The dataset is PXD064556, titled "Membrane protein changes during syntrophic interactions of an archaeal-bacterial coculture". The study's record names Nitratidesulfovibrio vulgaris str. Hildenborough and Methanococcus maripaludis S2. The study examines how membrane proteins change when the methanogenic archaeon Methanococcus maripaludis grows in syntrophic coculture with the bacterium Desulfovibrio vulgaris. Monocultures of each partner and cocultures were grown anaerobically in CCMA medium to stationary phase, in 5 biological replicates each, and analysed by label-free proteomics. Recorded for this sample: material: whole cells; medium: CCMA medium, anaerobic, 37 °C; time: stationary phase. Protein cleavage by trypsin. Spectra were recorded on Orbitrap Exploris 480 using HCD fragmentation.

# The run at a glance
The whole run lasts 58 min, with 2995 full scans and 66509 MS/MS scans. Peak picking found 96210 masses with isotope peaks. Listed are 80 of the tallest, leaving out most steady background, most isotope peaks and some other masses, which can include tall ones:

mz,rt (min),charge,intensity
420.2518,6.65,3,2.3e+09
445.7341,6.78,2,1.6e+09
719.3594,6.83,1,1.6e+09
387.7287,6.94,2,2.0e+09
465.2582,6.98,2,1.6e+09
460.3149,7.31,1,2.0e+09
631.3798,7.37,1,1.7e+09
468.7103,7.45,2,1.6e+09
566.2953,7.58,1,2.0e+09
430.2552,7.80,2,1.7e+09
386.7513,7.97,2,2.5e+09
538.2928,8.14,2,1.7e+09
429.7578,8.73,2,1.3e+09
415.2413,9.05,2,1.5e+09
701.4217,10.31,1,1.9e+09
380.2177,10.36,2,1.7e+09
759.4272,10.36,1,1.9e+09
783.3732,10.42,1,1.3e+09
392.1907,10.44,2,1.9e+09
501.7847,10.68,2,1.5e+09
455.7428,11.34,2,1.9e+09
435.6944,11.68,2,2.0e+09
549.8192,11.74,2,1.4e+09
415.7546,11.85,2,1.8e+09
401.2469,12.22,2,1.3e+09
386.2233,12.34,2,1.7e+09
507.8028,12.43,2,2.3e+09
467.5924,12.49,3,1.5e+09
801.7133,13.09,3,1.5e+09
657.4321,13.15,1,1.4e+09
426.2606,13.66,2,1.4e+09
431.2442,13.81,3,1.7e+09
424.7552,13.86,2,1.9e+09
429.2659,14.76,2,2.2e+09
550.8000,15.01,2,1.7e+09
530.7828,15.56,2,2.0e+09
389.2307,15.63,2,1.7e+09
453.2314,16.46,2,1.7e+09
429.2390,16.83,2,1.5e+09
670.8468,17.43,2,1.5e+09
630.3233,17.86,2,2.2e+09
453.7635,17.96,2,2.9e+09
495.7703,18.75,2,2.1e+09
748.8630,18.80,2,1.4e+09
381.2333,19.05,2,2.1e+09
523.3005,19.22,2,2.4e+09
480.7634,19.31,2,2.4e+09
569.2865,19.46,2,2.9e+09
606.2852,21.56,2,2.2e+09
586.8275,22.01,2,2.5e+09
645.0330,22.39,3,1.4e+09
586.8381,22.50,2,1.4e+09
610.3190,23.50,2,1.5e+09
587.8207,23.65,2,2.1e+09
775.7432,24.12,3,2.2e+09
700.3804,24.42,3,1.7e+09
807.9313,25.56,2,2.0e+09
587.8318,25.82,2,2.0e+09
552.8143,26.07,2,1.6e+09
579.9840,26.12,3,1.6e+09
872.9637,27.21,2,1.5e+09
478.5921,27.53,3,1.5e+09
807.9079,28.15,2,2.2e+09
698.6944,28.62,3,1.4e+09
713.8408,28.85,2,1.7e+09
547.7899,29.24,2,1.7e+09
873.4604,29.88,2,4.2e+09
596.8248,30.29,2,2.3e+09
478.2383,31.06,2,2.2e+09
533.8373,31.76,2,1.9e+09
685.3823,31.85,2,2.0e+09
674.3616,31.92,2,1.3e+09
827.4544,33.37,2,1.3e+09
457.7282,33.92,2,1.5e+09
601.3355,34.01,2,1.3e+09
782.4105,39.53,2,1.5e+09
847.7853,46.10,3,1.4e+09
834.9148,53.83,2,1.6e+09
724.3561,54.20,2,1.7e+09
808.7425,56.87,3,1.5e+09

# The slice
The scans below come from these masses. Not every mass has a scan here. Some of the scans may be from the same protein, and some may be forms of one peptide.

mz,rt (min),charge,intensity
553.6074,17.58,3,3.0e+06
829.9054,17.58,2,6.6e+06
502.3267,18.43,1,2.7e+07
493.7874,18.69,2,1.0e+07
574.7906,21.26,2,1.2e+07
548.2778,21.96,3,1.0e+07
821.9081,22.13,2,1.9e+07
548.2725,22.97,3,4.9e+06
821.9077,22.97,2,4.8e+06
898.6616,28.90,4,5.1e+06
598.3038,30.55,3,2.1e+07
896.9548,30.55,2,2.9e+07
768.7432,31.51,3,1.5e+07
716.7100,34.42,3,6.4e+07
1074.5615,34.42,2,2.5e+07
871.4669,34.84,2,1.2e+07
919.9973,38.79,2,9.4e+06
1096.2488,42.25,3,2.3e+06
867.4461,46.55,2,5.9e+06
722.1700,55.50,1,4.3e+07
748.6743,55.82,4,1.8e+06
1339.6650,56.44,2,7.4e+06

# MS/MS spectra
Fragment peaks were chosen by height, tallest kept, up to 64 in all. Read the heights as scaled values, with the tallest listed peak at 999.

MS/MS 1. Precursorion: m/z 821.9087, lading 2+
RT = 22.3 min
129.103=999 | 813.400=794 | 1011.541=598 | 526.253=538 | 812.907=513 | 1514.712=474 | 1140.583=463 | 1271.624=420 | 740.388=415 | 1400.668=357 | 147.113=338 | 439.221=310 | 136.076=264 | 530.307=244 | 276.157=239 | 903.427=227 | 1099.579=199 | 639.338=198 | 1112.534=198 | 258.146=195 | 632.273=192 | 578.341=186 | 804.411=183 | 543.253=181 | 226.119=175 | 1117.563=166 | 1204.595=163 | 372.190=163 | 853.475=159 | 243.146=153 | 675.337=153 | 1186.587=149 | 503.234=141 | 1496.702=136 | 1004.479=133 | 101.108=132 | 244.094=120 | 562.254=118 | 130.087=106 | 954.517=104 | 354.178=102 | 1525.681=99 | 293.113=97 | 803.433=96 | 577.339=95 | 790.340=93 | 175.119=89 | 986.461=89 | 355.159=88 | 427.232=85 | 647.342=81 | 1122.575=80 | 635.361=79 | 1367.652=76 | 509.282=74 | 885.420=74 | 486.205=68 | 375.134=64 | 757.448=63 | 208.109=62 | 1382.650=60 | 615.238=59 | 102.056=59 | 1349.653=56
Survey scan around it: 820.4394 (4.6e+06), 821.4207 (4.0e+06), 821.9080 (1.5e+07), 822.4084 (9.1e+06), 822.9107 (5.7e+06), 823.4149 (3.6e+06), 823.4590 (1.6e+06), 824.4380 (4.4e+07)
Proposed peptide: KNEMEGTITLSYEK (prob. 0.99)
From: Small ribosomal subunit protein bS1 (rpsA, Q726F8, Nitratidesulfovibrio vulgaris)
Peak annotations: 129.10 (y1-H2O); 813.40 (precursor-NH3^2+); 1011.54 (y9); 526.25 (y4); 812.91 (precursor-H2O^2+); 1514.71 (y13); 1140.58 (y10); 1271.62 (y11); 740.39 (y6); 1400.67 (y12); 147.11 (y1); 439.22 (y3); 136.08 (Imm-Y); 276.16 (y2); 903.43 (b8); 639.34 (y5); 258.15 (y2-H2O); 632.27 (b5); 226.12 (b2-NH3); 1117.56 (b10); 1204.60 (b11); 372.19 (b3); 853.48 (y7); 243.15 (b2); 1186.59 (b11-H2O); 503.23 (b4); 1496.70 (b13); 1004.48 (b9); 101.11 (a1); 244.09 (internal-NE); 130.09 (y1-NH3); 954.52 (y8); 354.18 (b3-H2O); 293.11 (internal-YE); 790.34 (b7); 986.46 (b9-H2O); 355.16 (b3-NH3); 1122.58 (y10-H2O); 1367.65 (b12); 885.42 (b8-H2O); 486.21 (b4-NH3); 375.13 (internal-NEM); 1382.65 (y12-H2O); 102.06 (Imm-E); 1349.65 (b12-H2O)

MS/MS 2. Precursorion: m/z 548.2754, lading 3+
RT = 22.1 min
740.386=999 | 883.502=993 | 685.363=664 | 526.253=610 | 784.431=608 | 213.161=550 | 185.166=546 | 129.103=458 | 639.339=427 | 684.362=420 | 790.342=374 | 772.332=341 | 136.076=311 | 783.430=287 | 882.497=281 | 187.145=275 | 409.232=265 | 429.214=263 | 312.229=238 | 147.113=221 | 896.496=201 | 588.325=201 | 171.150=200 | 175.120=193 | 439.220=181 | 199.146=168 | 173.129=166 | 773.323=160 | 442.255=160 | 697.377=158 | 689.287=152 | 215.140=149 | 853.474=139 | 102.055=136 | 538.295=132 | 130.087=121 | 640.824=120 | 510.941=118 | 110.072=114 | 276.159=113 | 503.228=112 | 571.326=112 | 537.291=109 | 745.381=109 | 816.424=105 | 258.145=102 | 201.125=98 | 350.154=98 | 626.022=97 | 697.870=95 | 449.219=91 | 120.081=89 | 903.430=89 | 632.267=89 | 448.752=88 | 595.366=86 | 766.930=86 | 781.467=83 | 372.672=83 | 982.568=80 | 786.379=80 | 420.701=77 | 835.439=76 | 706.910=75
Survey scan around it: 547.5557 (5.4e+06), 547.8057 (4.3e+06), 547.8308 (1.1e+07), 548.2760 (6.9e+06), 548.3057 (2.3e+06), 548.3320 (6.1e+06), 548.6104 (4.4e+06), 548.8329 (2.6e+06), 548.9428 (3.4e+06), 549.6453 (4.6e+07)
Same neutral mass as scan 1, in a different charge state and at about the same time. The peaks in common include that scan's b8, y1, y2, y3, y4, y5, y6 and y7.
Proposed peptide: KNEMEGTITLSYEK (prob. 0.99)
From: Small ribosomal subunit protein bS1 (rpsA, Q726F8, Nitratidesulfovibrio vulgaris)
Peak annotations: 740.39 (y6); 526.25 (y4); 129.10 (y1-H2O); 639.34 (y5); 790.34 (b7); 772.33 (b7-H2O); 136.08 (Imm-Y); 147.11 (y1); 439.22 (y3); 773.32 (b7-NH3); 689.29 (b6); 853.47 (y7); 102.06 (Imm-E); 130.09 (y1-NH3); 276.16 (y2); 503.23 (b4); 258.15 (y2-H2O); 903.43 (b8); 632.27 (b5)
Looks chimeric with: LVVVFQPHR, charge 2, m/z 547.83; its peaks: 175.12 (y1); 213.16 (b2); 312.23 (b3); 409.23 (y3); 537.29 (y4); 684.36 (y5); 783.43 (y6); 882.50 (y7)

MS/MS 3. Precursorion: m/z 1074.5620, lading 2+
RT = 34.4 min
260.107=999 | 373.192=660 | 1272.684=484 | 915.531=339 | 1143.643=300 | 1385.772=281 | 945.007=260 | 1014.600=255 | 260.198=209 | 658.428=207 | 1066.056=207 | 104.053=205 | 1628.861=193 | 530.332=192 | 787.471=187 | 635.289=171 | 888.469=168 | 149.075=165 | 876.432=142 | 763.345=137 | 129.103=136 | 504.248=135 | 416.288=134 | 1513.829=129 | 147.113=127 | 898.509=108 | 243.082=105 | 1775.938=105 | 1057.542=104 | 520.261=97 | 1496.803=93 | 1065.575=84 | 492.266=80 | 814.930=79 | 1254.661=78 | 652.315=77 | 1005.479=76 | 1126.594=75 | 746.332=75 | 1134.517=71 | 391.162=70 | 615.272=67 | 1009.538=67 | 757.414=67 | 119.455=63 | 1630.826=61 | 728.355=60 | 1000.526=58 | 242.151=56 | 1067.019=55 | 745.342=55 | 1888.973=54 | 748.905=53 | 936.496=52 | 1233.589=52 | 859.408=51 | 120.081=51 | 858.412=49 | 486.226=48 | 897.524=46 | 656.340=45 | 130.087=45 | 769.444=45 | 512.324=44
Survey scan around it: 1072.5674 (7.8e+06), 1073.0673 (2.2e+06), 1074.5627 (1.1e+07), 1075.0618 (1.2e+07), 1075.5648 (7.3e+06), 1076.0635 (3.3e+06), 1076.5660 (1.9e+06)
Proposed peptide: MQLFDQLEEVQEKNGVIK (prob. 0.99)
From: Small ribosomal subunit protein bS1 (rpsA, Q726F8, Nitratidesulfovibrio vulgaris)
Peak annotations: 260.11 (b2); 373.19 (b3); 1272.68 (y11); 915.53 (y8); 1143.64 (y10); 1385.77 (y12); 945.01 (y16^2+); 1014.60 (y9); 260.20 (y2); 658.43 (y6); 104.05 (Imm-M); 1628.86 (y14); 530.33 (y5); 787.47 (y7); 635.29 (b5); 888.47 (y15^2+); 876.43 (b7); 763.35 (b6); 129.10 (y1-H2O); 504.25 (internal-QLFD); 416.29 (y4); 1513.83 (y13); 147.11 (y1); 898.51 (y8-NH3); 243.08 (b2-NH3); 1775.94 (y15); 520.26 (b4); 1496.80 (y13-NH3); 492.27 (a4); 814.93 (y14^2+); 1005.48 (b8); 1134.52 (b9); 391.16 (internal-FDQ); 757.41 (y13^2+); 1000.53 (y17-NH3^2+); 242.15 (internal-QL); 745.34 (b6-H2O); 748.91 (y13-NH3^2+); 936.50 (y16-NH3^2+); 1233.59 (b10); 859.41 (b7-NH3); 120.08 (Imm-F); 897.52 (y8-H2O); 130.09 (y1-NH3)

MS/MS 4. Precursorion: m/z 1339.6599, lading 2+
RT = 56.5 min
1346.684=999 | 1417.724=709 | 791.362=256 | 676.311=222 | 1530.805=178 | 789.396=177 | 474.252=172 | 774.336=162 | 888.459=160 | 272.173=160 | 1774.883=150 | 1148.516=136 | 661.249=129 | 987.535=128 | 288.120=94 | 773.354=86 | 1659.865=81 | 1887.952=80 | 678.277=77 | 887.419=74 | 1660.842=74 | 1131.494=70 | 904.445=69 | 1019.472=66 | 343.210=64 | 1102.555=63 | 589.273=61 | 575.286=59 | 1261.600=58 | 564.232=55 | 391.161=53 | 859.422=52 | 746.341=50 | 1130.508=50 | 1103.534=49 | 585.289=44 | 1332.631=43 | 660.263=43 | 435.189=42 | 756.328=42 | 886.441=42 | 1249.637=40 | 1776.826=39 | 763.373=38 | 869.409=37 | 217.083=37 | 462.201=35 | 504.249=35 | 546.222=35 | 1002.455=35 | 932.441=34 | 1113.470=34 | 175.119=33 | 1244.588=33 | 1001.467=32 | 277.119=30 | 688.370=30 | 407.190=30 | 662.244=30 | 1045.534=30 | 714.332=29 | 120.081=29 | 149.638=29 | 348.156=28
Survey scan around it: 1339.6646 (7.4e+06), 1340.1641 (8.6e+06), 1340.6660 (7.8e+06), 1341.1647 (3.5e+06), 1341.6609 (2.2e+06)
Proposed peptide: SEAFENLLDEIAPFDVVISDMAPR (prob. 0.99)
From: Ribosomal RNA large subunit methyltransferase E (rlmE, Q729T9, Nitratidesulfovibrio vulgaris)
Peak annotations: 1346.68 (y12); 1417.72 (y13); 791.36 (b7); 676.31 (y6); 1530.81 (y14); 789.40 (y7); 474.25 (y4); 774.34 (b7-NH3); 888.46 (y8); 272.17 (y2); 1774.88 (y16); 1148.52 (b10); 661.25 (b6-NH3); 987.54 (y9); 288.12 (b3); 773.35 (b7-H2O); 1887.95 (y17); 678.28 (b6); 887.42 (b8-NH3); 1131.49 (b10-NH3); 904.45 (b8); 1019.47 (b9); 343.21 (y3); 1102.56 (y10); 589.27 (y5); 1261.60 (b11); 564.23 (b5); 391.16 (internal-FEN); 1130.51 (b10-H2O); 1332.63 (b12); 660.26 (b6-H2O); 435.19 (b4); 886.44 (b8-H2O); 1249.64 (y11); 217.08 (b2); 462.20 (internal-AFEN); 504.25 (internal-FENL); 546.22 (b5-H2O); 1002.46 (b9-NH3); 175.12 (y1); 1001.47 (b9-H2O); 277.12 (internal-FE); 120.08 (Imm-F); 348.16 (internal-EAF)

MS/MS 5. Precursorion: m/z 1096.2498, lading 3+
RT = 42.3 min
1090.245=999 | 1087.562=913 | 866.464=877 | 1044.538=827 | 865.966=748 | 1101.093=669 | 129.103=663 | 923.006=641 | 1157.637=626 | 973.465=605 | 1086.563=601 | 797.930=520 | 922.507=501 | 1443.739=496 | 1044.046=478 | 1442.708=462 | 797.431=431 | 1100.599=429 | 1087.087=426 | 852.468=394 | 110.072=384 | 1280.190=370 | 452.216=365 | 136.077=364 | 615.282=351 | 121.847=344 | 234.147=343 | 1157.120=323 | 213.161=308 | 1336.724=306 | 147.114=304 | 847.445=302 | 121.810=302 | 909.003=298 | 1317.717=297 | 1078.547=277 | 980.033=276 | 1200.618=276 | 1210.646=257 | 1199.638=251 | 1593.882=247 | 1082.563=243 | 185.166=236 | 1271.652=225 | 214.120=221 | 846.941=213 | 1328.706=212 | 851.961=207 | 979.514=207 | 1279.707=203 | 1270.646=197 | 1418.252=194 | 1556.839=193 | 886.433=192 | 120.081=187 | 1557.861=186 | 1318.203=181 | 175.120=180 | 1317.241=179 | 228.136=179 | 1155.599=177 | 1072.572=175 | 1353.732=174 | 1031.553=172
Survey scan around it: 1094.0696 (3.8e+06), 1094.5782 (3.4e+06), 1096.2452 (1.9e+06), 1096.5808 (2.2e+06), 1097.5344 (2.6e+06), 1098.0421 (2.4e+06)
Proposed peptide: unidentified

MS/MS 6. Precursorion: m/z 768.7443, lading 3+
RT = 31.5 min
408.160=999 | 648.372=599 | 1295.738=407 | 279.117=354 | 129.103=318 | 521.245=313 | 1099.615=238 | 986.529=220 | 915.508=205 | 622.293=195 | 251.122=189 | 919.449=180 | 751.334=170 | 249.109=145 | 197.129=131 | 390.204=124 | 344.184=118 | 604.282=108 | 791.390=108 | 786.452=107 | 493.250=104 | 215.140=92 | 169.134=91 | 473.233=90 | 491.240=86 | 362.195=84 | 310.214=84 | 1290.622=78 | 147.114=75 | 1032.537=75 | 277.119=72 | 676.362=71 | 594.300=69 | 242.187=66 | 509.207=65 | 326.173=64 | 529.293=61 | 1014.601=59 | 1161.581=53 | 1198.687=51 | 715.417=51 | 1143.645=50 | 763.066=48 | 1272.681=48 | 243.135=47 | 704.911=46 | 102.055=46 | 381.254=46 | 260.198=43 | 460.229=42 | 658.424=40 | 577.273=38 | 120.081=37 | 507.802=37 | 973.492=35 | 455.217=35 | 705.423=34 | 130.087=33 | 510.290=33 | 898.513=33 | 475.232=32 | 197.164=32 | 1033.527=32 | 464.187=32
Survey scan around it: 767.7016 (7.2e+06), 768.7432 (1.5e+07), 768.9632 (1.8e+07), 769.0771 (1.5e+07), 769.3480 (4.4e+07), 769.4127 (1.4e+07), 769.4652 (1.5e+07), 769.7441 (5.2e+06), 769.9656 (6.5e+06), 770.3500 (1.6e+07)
Relative to scan 3, this peptide measures about 156.10 Da heavier. Shared peaks include that scan's y1, y2, y6, y9, y10 and y11. Moved by the same mass: scan 3's b3 to 529.29 (b4 here), b4 to 676.36 (b5 here), b5 to 791.39 (b6 here), b6 to 919.45 (b7 here), b7 to 1032.54 (b8 here).
Proposed peptide: RMQLFDQLEEVQEKNGVIK (prob. 0.99)
From: Small ribosomal subunit protein bS1 (rpsA, Q726F8, Nitratidesulfovibrio vulgaris)
Peak annotations: 648.37 (a5); 129.10 (y1-H2O); 919.45 (b7); 791.39 (b6); 1290.62 (b10); 147.11 (y1); 1032.54 (b8); 676.36 (b5); 529.29 (b4); 1014.60 (y9); 1161.58 (b9); 1143.65 (y10); 763.07 (precursor-NH3^3+); 1272.68 (y11); 102.06 (Imm-E); 260.20 (y2); 460.23 (b7^2+); 658.42 (y6); 120.08 (Imm-F); 507.80 (y9^2+); 973.49 (b16^2+); 130.09 (y1-NH3); 898.51 (y8-NH3)
Looks chimeric with: KIPVLAEAQEVIAR, charge 2, m/z 768.96; its peaks: 242.19 (b2); 715.42 (y6); 786.45 (y7); 986.53 (y9); 1099.62 (y10); 1198.69 (y11); 1295.74 (y12)

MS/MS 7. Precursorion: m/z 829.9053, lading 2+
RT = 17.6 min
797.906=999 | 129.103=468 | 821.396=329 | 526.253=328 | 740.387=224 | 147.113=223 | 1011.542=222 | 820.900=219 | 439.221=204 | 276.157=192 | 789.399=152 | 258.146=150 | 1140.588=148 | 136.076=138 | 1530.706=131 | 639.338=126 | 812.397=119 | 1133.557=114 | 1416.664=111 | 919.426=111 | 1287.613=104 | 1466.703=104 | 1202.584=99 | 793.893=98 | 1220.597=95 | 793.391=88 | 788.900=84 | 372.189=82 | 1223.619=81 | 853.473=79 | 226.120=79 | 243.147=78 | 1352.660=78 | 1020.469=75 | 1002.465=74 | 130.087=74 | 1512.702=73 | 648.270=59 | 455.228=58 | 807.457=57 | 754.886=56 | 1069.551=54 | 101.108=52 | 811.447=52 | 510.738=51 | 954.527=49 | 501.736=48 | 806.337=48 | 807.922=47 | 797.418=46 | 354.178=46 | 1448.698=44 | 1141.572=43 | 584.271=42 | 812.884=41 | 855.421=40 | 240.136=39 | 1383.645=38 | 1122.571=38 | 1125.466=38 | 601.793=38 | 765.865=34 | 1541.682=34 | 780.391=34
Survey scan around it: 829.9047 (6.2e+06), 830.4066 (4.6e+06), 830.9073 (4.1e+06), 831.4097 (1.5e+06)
Relative to scan 2, the neutral mass is about 15.99 Da heavier. Recurring here: that scan's y1, y2, y3, y4, y5, y6 and y7. Moved by the same mass: that scan's b5 to 648.27, b7 to 806.34, b8 to 919.43.
Proposed peptide: KNEM(+15.99)EGTITLSYEK (prob. 0.99)
From: Small ribosomal subunit protein bS1 (rpsA, Q726F8, Nitratidesulfovibrio vulgaris)
Peak annotations: 797.91 (precursor-CH4SO^2+); 129.10 (y1-H2O); 821.40 (precursor-NH3^2+); 526.25 (y4); 740.39 (y6); 147.11 (y1); 1011.54 (y9); 820.90 (precursor-H2O^2+); 439.22 (y3); 276.16 (y2); 258.15 (y2-H2O); 1140.59 (y10); 136.08 (Imm-Y); 1530.71 (y13); 639.34 (y5); 1133.56 (b10); 1416.66 (y12); 919.43 (b8); 1287.61 (y11); 1466.70 (y13-CH4SO); 1202.58 (b11-H2O); 1220.60 (b11); 372.19 (b3); 1223.62 (y11-CH4SO); 853.47 (y7); 226.12 (b2-NH3); 243.15 (b2); 1352.66 (y12-CH4SO); 1020.47 (b9); 1002.47 (b9-H2O); 130.09 (y1-NH3); 1512.70 (b13); 648.27 (b5); 455.23 (b4-CH4SO); 1069.55 (b10-CH4SO); 101.11 (a1); 510.74 (b9^2+); 954.53 (y8); 501.74 (b9-H2O^2+); 806.34 (b7); 354.18 (b3-H2O); 1448.70 (b13-CH4SO); 584.27 (b5-CH4SO); 855.42 (b8-CH4SO); 1383.65 (b12); 1122.57 (y10-H2O); 601.79 (b11-H2O^2+); 765.87 (y13^2+)

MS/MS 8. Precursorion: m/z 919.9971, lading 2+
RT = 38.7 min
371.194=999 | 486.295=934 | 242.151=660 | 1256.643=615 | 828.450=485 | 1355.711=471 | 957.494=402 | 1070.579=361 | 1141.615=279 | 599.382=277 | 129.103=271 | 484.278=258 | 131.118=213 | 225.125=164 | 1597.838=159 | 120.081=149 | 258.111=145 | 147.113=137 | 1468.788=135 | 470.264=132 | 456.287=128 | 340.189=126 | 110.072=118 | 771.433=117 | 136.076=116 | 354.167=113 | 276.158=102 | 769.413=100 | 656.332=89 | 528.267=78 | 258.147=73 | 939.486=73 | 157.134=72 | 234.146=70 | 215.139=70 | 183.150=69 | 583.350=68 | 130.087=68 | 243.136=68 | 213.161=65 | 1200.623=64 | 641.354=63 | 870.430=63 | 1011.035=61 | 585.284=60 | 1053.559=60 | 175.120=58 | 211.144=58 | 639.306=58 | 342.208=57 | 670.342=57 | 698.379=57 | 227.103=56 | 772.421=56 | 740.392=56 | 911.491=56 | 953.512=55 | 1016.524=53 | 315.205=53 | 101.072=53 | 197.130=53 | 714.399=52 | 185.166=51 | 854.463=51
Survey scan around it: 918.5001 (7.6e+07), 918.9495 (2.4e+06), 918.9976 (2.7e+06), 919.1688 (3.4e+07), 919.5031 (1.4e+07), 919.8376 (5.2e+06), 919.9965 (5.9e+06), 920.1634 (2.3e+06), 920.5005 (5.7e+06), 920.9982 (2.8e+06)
Proposed peptide: LQEIVDALEGGDLPLEK (prob. 0.99)
From: Exodeoxyribonuclease 7 small subunit (xseB, Q72CD5, Nitratidesulfovibrio vulgaris)
Peak annotations: 371.19 (b3); 486.30 (y4); 242.15 (b2); 1256.64 (y12); 828.45 (y8); 1355.71 (y13); 957.49 (y9); 1070.58 (y10); 1141.62 (y11); 599.38 (y5); 129.10 (y1-H2O); 484.28 (b4); 225.13 (b2-NH3); 1597.84 (y15); 258.11 (internal-QE); 147.11 (y1); 1468.79 (y14); 470.26 (internal-QEIV); 456.29 (a4); 340.19 (internal-PLE); 771.43 (y7); 354.17 (b3-NH3); 276.16 (y2); 769.41 (b7); 258.15 (y2-H2O); 939.49 (y9-H2O); 215.14 (internal-EI-CO); 183.15 (internal-LP-CO); 583.35 (b5); 130.09 (y1-NH3); 243.14 (internal-EI); 213.16 (internal-IV); 1053.56 (y10-NH3); 211.14 (internal-LP); 698.38 (b6); 101.07 (Imm-Q); 185.17 (internal-IV-CO)

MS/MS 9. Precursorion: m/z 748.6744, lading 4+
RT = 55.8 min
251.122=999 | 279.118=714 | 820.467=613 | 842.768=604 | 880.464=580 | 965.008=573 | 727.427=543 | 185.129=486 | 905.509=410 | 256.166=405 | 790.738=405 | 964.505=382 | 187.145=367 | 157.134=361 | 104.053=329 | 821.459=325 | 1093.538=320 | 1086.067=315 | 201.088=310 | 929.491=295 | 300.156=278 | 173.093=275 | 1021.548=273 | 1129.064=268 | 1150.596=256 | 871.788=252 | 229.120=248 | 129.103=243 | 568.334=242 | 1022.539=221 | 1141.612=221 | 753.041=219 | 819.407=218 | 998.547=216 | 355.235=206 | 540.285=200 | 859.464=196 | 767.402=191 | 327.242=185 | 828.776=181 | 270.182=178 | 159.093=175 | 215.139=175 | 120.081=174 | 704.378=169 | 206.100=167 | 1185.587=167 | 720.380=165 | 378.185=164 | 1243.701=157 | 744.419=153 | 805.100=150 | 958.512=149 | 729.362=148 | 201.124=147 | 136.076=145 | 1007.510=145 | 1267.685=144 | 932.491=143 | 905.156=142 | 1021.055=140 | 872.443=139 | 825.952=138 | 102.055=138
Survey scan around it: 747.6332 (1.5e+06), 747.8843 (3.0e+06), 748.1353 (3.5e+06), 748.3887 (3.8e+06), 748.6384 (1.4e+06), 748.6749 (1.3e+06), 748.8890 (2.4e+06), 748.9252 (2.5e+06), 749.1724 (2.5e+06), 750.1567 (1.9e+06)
Proposed peptide: TIPVSLVTNADAGLWGAAIFALLHAGTRR (prob. 0.60)
From: Glucokinase, putative (DVU_1035, Q72D94, Nitratidesulfovibrio vulgaris), if the peptide is right
Peak annotations: 820.47 (y15^2+); 727.43 (y14^2+); 905.51 (y17^2+); 187.15 (a2); 1141.61 (y22^2+); 998.55 (y19^2+); 159.09 (Imm-W); 215.14 (b2); 120.08 (Imm-F); 744.42 (precursor-NH3^4+)

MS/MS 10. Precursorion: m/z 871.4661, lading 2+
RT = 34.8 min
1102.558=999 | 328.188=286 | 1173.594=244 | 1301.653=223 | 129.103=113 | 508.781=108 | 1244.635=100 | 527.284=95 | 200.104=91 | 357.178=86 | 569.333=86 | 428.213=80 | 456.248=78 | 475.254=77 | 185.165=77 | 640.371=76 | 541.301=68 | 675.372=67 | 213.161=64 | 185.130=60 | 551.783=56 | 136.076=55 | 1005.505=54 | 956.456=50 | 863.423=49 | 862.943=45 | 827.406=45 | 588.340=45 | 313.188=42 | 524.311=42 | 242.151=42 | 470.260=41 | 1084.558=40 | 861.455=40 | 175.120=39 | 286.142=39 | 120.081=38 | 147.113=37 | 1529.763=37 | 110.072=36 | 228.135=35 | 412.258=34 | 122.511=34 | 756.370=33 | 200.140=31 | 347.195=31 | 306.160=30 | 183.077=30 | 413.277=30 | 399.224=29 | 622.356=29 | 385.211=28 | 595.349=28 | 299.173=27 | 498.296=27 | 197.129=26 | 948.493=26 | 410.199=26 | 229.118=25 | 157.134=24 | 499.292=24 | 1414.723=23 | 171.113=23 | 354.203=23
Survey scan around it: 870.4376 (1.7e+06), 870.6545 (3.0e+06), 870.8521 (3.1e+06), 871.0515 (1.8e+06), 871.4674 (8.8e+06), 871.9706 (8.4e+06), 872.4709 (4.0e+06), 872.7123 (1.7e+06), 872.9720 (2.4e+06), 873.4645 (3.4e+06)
Proposed peptide: VLDLGAAPGSWSLGAAEK (prob. 0.99)
From: Ribosomal RNA large subunit methyltransferase E (rlmE, Q729T9, Nitratidesulfovibrio vulgaris)
Peak annotations: 1102.56 (y11); 328.19 (b3); 1173.59 (y12); 1301.65 (y14); 129.10 (y1-H2O); 1244.64 (y13); 200.10 (internal-GAA); 357.18 (internal-DLGA); 569.33 (b6); 475.25 (y5); 185.17 (a2); 640.37 (b7); 675.37 (y7); 213.16 (b2); 551.78 (y11^2+); 1005.51 (y10); 862.94 (precursor-NH3^2+); 588.34 (y6); 313.19 (internal-LGAA); 242.15 (internal-LGA); 861.46 (y8); 286.14 (internal-DLG); 147.11 (y1); 1529.76 (y16); 347.20 (y3); 399.22 (internal-LDLG); 622.36 (b7-H2O); 498.30 (b5); 948.49 (y9); 229.12 (internal-LD); 171.11 (internal-LG)

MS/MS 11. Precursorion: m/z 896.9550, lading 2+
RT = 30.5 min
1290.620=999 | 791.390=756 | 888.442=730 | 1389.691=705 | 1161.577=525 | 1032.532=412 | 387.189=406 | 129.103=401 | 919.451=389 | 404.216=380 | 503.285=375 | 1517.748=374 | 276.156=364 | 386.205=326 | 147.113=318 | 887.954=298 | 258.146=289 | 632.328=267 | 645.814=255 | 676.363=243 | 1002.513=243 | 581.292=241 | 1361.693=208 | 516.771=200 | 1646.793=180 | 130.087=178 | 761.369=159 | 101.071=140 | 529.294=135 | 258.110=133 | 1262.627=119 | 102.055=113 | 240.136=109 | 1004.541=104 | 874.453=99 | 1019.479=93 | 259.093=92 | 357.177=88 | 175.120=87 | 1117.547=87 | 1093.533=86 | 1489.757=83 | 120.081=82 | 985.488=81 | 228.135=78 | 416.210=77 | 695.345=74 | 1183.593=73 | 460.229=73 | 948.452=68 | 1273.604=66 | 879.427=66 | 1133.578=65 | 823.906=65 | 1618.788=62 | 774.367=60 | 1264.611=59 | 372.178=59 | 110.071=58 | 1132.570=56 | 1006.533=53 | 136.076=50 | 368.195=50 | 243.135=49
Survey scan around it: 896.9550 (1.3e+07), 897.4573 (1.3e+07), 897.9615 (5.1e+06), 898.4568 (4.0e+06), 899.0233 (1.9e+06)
Compared with scan 6, the neutral mass is about 511.32 Da lighter. Shared peaks include that scan's b5, b6, b7, b7^2+, b8, b9, b10 and y1. Moved by the same mass: that scan's y9 to 503.29 (y4 here), y10 to 632.33 (y5 here), y11 to 761.37 (y6 here).
Proposed peptide: RMQLFDQLEEVQEK (prob. 0.99)
From: Small ribosomal subunit protein bS1 (rpsA, Q726F8, Nitratidesulfovibrio vulgaris)
Peak annotations: 1290.62 (b10); 791.39 (b6); 888.44 (precursor-NH3^2+); 1389.69 (b11); 1161.58 (b9); 1032.53 (b8); 387.19 (y3-NH3); 129.10 (y1-H2O); 919.45 (b7); 404.22 (y3); 503.29 (y4); 1517.75 (b12); 276.16 (y2); 386.21 (y3-H2O); 147.11 (y1); 887.95 (precursor-H2O^2+); 258.15 (y2-H2O); 632.33 (y5); 645.81 (b10^2+); 676.36 (b5); 1002.51 (y8); 581.29 (b9^2+); 1361.69 (a11); 516.77 (b8^2+); 1646.79 (b13); 130.09 (y1-NH3); 761.37 (y6); 101.07 (Imm-Q); 529.29 (b4); 258.11 (internal-QE); 1262.63 (a10); 102.06 (Imm-E); 1004.54 (a8); 874.45 (y7); 259.09 (internal-EE); 357.18 (internal-DQL); 1117.55 (y9); 1489.76 (a12); 120.08 (Imm-F); 985.49 (y8-NH3); 228.14 (internal-VQ); 416.21 (b3); 695.35 (b11^2+); 460.23 (b7^2+); 1273.60 (b10-NH3); 1133.58 (a9); 823.91 (b13^2+); 1618.79 (y13-H2O); 774.37 (b6-NH3); 1264.61 (y10); 372.18 (internal-LEE); 243.14 (internal-LE)

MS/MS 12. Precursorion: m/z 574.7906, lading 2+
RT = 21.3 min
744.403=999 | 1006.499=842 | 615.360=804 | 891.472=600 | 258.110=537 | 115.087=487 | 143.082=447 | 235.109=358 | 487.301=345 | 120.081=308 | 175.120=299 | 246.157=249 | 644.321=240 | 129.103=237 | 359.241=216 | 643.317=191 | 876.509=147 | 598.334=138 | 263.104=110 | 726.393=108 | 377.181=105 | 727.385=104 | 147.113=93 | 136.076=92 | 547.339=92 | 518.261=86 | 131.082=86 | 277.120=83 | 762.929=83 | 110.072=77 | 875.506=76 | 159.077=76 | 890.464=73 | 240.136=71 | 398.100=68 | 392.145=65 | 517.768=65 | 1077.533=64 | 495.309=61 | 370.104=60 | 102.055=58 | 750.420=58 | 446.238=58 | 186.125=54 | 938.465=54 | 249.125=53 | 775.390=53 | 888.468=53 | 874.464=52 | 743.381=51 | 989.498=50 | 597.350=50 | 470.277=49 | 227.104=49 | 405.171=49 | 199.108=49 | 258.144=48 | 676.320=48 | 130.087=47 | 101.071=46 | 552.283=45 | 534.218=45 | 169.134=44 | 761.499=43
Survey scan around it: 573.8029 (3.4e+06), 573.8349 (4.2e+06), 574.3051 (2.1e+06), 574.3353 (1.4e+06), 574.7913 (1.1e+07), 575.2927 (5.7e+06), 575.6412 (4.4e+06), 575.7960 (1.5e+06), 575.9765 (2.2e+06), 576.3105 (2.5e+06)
Proposed peptide: AADFEQQLAR (prob. 0.99)
From: Exodeoxyribonuclease 7 small subunit (xseB, Q72CD5, Nitratidesulfovibrio vulgaris)
Peak annotations: 744.40 (y6); 1006.50 (y8); 615.36 (y5); 891.47 (y7); 258.11 (b3); 115.09 (a2); 143.08 (b2); 235.11 (internal-DF-CO); 487.30 (y4); 120.08 (Imm-F); 175.12 (y1); 246.16 (y2); 359.24 (y3); 598.33 (y5-NH3); 263.10 (internal-DF); 726.39 (y6-H2O); 277.12 (internal-FE); 392.15 (internal-DFE); 1077.53 (y9); 102.06 (Imm-E); 446.24 (y7^2+); 249.13 (internal-FE-CO); 470.28 (y4-NH3); 101.07 (Imm-Q); 534.22 (b5)

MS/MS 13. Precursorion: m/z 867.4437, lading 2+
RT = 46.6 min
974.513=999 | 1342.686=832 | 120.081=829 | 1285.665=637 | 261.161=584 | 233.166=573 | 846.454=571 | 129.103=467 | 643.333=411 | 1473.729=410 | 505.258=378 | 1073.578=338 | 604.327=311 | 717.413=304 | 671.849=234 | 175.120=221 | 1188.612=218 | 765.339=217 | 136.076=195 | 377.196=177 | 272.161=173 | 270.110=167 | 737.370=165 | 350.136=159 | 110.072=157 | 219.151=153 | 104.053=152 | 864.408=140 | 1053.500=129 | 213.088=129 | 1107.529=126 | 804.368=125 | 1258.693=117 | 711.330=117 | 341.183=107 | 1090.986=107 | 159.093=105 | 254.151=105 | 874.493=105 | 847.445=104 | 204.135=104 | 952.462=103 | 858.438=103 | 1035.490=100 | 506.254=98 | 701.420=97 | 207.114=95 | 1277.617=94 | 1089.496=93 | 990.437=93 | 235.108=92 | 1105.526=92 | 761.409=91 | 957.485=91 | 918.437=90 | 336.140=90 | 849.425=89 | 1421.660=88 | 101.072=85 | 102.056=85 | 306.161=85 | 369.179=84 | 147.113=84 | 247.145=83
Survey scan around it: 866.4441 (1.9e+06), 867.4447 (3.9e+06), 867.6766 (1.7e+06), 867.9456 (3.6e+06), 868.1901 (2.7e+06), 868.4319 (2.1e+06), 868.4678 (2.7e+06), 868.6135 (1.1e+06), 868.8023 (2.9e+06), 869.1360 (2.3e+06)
Proposed peptide: IFMGPDVQELVQAMR (prob. 0.99)
From: Ribosomal RNA large subunit methyltransferase E (rlmE, Q729T9, Nitratidesulfovibrio vulgaris)
Peak annotations: 974.51 (y8); 1342.69 (y12); 120.08 (Imm-F); 1285.67 (y11); 261.16 (b2); 233.17 (a2); 846.45 (y7); 643.33 (y11^2+); 1473.73 (y13); 505.26 (y4); 1073.58 (y9); 604.33 (y5); 717.41 (y6); 671.85 (y12^2+); 175.12 (y1); 1188.61 (y10); 377.20 (y3); 270.11 (internal-GPD); 737.37 (y13^2+); 104.05 (Imm-M); 213.09 (internal-PD); 858.44 (precursor-H2O^2+); 957.49 (y8-NH3); 336.14 (internal-FMG); 101.07 (Imm-Q); 102.06 (Imm-E); 306.16 (y2); 369.18 (internal-GPDV)
Looks chimeric with: TPGHPEYGITPGVETTTGPLGQGIATAVGMAMAER, charge 4, m/z 867.69; its peaks: 765.34 (y7); 864.41 (y8); 952.46 (b9); 1053.50 (b10); 1107.53 (y11)

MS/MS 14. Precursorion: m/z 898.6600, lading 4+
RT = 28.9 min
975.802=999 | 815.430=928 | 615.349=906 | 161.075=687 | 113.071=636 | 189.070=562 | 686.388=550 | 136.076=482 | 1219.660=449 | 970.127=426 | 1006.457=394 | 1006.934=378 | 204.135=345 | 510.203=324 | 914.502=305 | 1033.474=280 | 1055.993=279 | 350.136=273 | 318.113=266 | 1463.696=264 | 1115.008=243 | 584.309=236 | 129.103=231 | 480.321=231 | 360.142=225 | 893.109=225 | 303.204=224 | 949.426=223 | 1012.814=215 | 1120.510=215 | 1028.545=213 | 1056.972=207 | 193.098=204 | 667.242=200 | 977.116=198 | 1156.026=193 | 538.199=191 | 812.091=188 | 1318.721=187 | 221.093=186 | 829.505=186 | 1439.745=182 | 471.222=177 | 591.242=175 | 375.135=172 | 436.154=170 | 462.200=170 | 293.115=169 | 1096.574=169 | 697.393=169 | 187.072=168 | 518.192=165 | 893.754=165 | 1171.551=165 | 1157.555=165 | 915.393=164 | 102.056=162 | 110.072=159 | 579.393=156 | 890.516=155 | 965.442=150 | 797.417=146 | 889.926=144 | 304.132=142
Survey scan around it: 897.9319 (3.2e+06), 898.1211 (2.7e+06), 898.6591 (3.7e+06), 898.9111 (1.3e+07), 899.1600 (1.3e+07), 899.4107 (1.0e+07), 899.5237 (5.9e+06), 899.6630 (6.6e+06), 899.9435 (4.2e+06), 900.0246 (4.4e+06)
Proposed peptide: no reliable match

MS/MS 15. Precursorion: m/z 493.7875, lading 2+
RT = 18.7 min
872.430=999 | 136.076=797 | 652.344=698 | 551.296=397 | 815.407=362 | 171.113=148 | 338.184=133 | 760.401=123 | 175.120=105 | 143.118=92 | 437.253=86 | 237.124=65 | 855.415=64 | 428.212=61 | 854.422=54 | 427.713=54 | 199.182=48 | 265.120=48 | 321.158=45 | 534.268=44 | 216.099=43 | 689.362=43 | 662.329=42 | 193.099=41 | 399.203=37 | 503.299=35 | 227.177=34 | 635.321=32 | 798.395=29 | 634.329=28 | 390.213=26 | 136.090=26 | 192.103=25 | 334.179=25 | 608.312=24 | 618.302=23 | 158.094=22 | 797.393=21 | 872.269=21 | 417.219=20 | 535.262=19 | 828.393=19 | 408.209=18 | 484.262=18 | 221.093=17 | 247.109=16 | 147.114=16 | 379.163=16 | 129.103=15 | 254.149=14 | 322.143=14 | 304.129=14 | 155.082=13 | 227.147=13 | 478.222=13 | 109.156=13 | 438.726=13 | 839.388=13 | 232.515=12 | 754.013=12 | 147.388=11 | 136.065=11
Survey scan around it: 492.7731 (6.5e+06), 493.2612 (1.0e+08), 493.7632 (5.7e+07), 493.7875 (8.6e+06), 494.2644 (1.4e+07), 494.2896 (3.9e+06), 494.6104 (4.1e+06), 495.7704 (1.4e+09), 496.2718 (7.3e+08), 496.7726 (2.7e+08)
Proposed peptide: ILAADIGGTR (prob. 0.70)
From: Glucokinase, putative (DVU_1035, Q72D94, Nitratidesulfovibrio vulgaris), if the peptide is right
Peak annotations: 760.40 (y8); 175.12 (y1); 199.18 (a2); 689.36 (y7); 503.30 (y5); 227.18 (b2); 390.21 (y4); 158.09 (y1-NH3)
Looks chimeric with: LGYTNVYR, charge 2, m/z 493.26; its peaks: 171.11 (b2); 334.18 (b3); 338.18 (y2); 437.25 (y3); 551.30 (y4); 652.34 (y5); 815.41 (y6); 872.43 (y7)

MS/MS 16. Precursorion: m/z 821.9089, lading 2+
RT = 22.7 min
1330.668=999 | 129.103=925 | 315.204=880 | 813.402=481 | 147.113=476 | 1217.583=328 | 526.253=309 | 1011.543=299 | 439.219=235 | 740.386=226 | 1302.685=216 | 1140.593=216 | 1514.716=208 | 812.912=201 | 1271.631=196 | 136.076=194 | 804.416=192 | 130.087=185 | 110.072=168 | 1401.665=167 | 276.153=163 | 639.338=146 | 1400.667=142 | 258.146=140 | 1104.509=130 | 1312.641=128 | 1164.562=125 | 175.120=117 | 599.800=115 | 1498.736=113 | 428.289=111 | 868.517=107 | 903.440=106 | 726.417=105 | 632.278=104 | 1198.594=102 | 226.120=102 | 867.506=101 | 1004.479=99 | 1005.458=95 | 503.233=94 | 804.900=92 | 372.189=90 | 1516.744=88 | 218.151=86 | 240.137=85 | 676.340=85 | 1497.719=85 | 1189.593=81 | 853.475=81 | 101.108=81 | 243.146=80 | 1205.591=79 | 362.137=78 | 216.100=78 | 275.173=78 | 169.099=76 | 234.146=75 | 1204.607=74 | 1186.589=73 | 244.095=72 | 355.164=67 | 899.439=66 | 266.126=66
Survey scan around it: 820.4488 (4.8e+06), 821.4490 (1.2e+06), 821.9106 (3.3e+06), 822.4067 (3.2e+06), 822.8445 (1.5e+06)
The same precursor as scan 1 and at about the same time. Shared peaks include that scan's y5, y6, y7, y9, y10, y11, y12 and y13.
Proposed peptide: KNEMEGTITLSYEK (prob. 0.99)
From: Small ribosomal subunit protein bS1 (rpsA, Q726F8, Nitratidesulfovibrio vulgaris)
Peak annotations: 129.10 (y1-H2O); 813.40 (precursor-NH3^2+); 147.11 (y1); 526.25 (y4); 1011.54 (y9); 439.22 (y3); 740.39 (y6); 1140.59 (y10); 1514.72 (y13); 812.91 (precursor-H2O^2+); 1271.63 (y11); 136.08 (Imm-Y); 130.09 (y1-NH3); 1401.67 (y12 isotope); 276.15 (y2); 639.34 (y5); 1400.67 (y12); 258.15 (y2-H2O); 903.44 (b8); 632.28 (b5); 226.12 (b2-NH3); 1004.48 (b9); 503.23 (b4); 372.19 (b3); 853.48 (y7); 101.11 (a1); 243.15 (b2); 216.10 (internal-NE-CO); 1204.61 (b11); 1186.59 (b11-H2O); 244.10 (internal-NE); 355.16 (b3-NH3)

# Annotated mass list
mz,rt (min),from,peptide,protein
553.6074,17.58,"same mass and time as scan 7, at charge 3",KNEM(+15.99)EGTITLSYEK,rpsA
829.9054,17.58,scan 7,KNEM(+15.99)EGTITLSYEK,rpsA
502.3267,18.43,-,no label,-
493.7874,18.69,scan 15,ILAADIGGTR (uncertain),"Glucokinase, putative (Q72D94), if the peptide is right"
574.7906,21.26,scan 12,AADFEQQLAR,xseB
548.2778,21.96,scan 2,KNEMEGTITLSYEK,rpsA
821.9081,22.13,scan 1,KNEMEGTITLSYEK,rpsA
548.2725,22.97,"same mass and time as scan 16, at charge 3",KNEMEGTITLSYEK,rpsA
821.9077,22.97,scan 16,KNEMEGTITLSYEK,rpsA
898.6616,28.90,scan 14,no label,-
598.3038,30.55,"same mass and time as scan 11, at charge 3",RMQLFDQLEEVQEK,rpsA
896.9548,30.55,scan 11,RMQLFDQLEEVQEK,rpsA
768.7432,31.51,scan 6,RMQLFDQLEEVQEKNGVIK,rpsA
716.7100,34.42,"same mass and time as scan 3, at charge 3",MQLFDQLEEVQEKNGVIK,rpsA
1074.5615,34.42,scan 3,MQLFDQLEEVQEKNGVIK,rpsA
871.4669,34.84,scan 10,VLDLGAAPGSWSLGAAEK,rlmE
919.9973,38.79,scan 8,LQEIVDALEGGDLPLEK,xseB
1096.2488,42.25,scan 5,no label,-
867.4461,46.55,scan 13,IFMGPDVQELVQAMR,rlmE
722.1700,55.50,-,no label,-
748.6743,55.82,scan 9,TIPVSLVTNADAGLWGAAIFALLHAGTRR (uncertain),"Glucokinase, putative (Q72D94), if the peptide is right"
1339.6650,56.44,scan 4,SEAFENLLDEIAPFDVVISDMAPR,rlmE

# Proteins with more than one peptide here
- Scans 1, 2, 3, 6, 7, 11 and 16: 4 peptides of Small ribosomal subunit protein bS1 (rpsA, Q726F8, Nitratidesulfovibrio vulgaris). These scans cover residues 91-104 and 107-125 of its 577 residues.
- Scans 4, 10 and 13: 3 peptides of Ribosomal RNA large subunit methyltransferase E (rlmE, Q729T9, Nitratidesulfovibrio vulgaris). These scans cover residues 41-58, 92-115 and 152-166 of its 204 residues.
- Scans 8 and 12: 2 peptides of Exodeoxyribonuclease 7 small subunit (xseB, Q72CD5, Nitratidesulfovibrio vulgaris). These scans cover residues 7-33 of its 81 residues.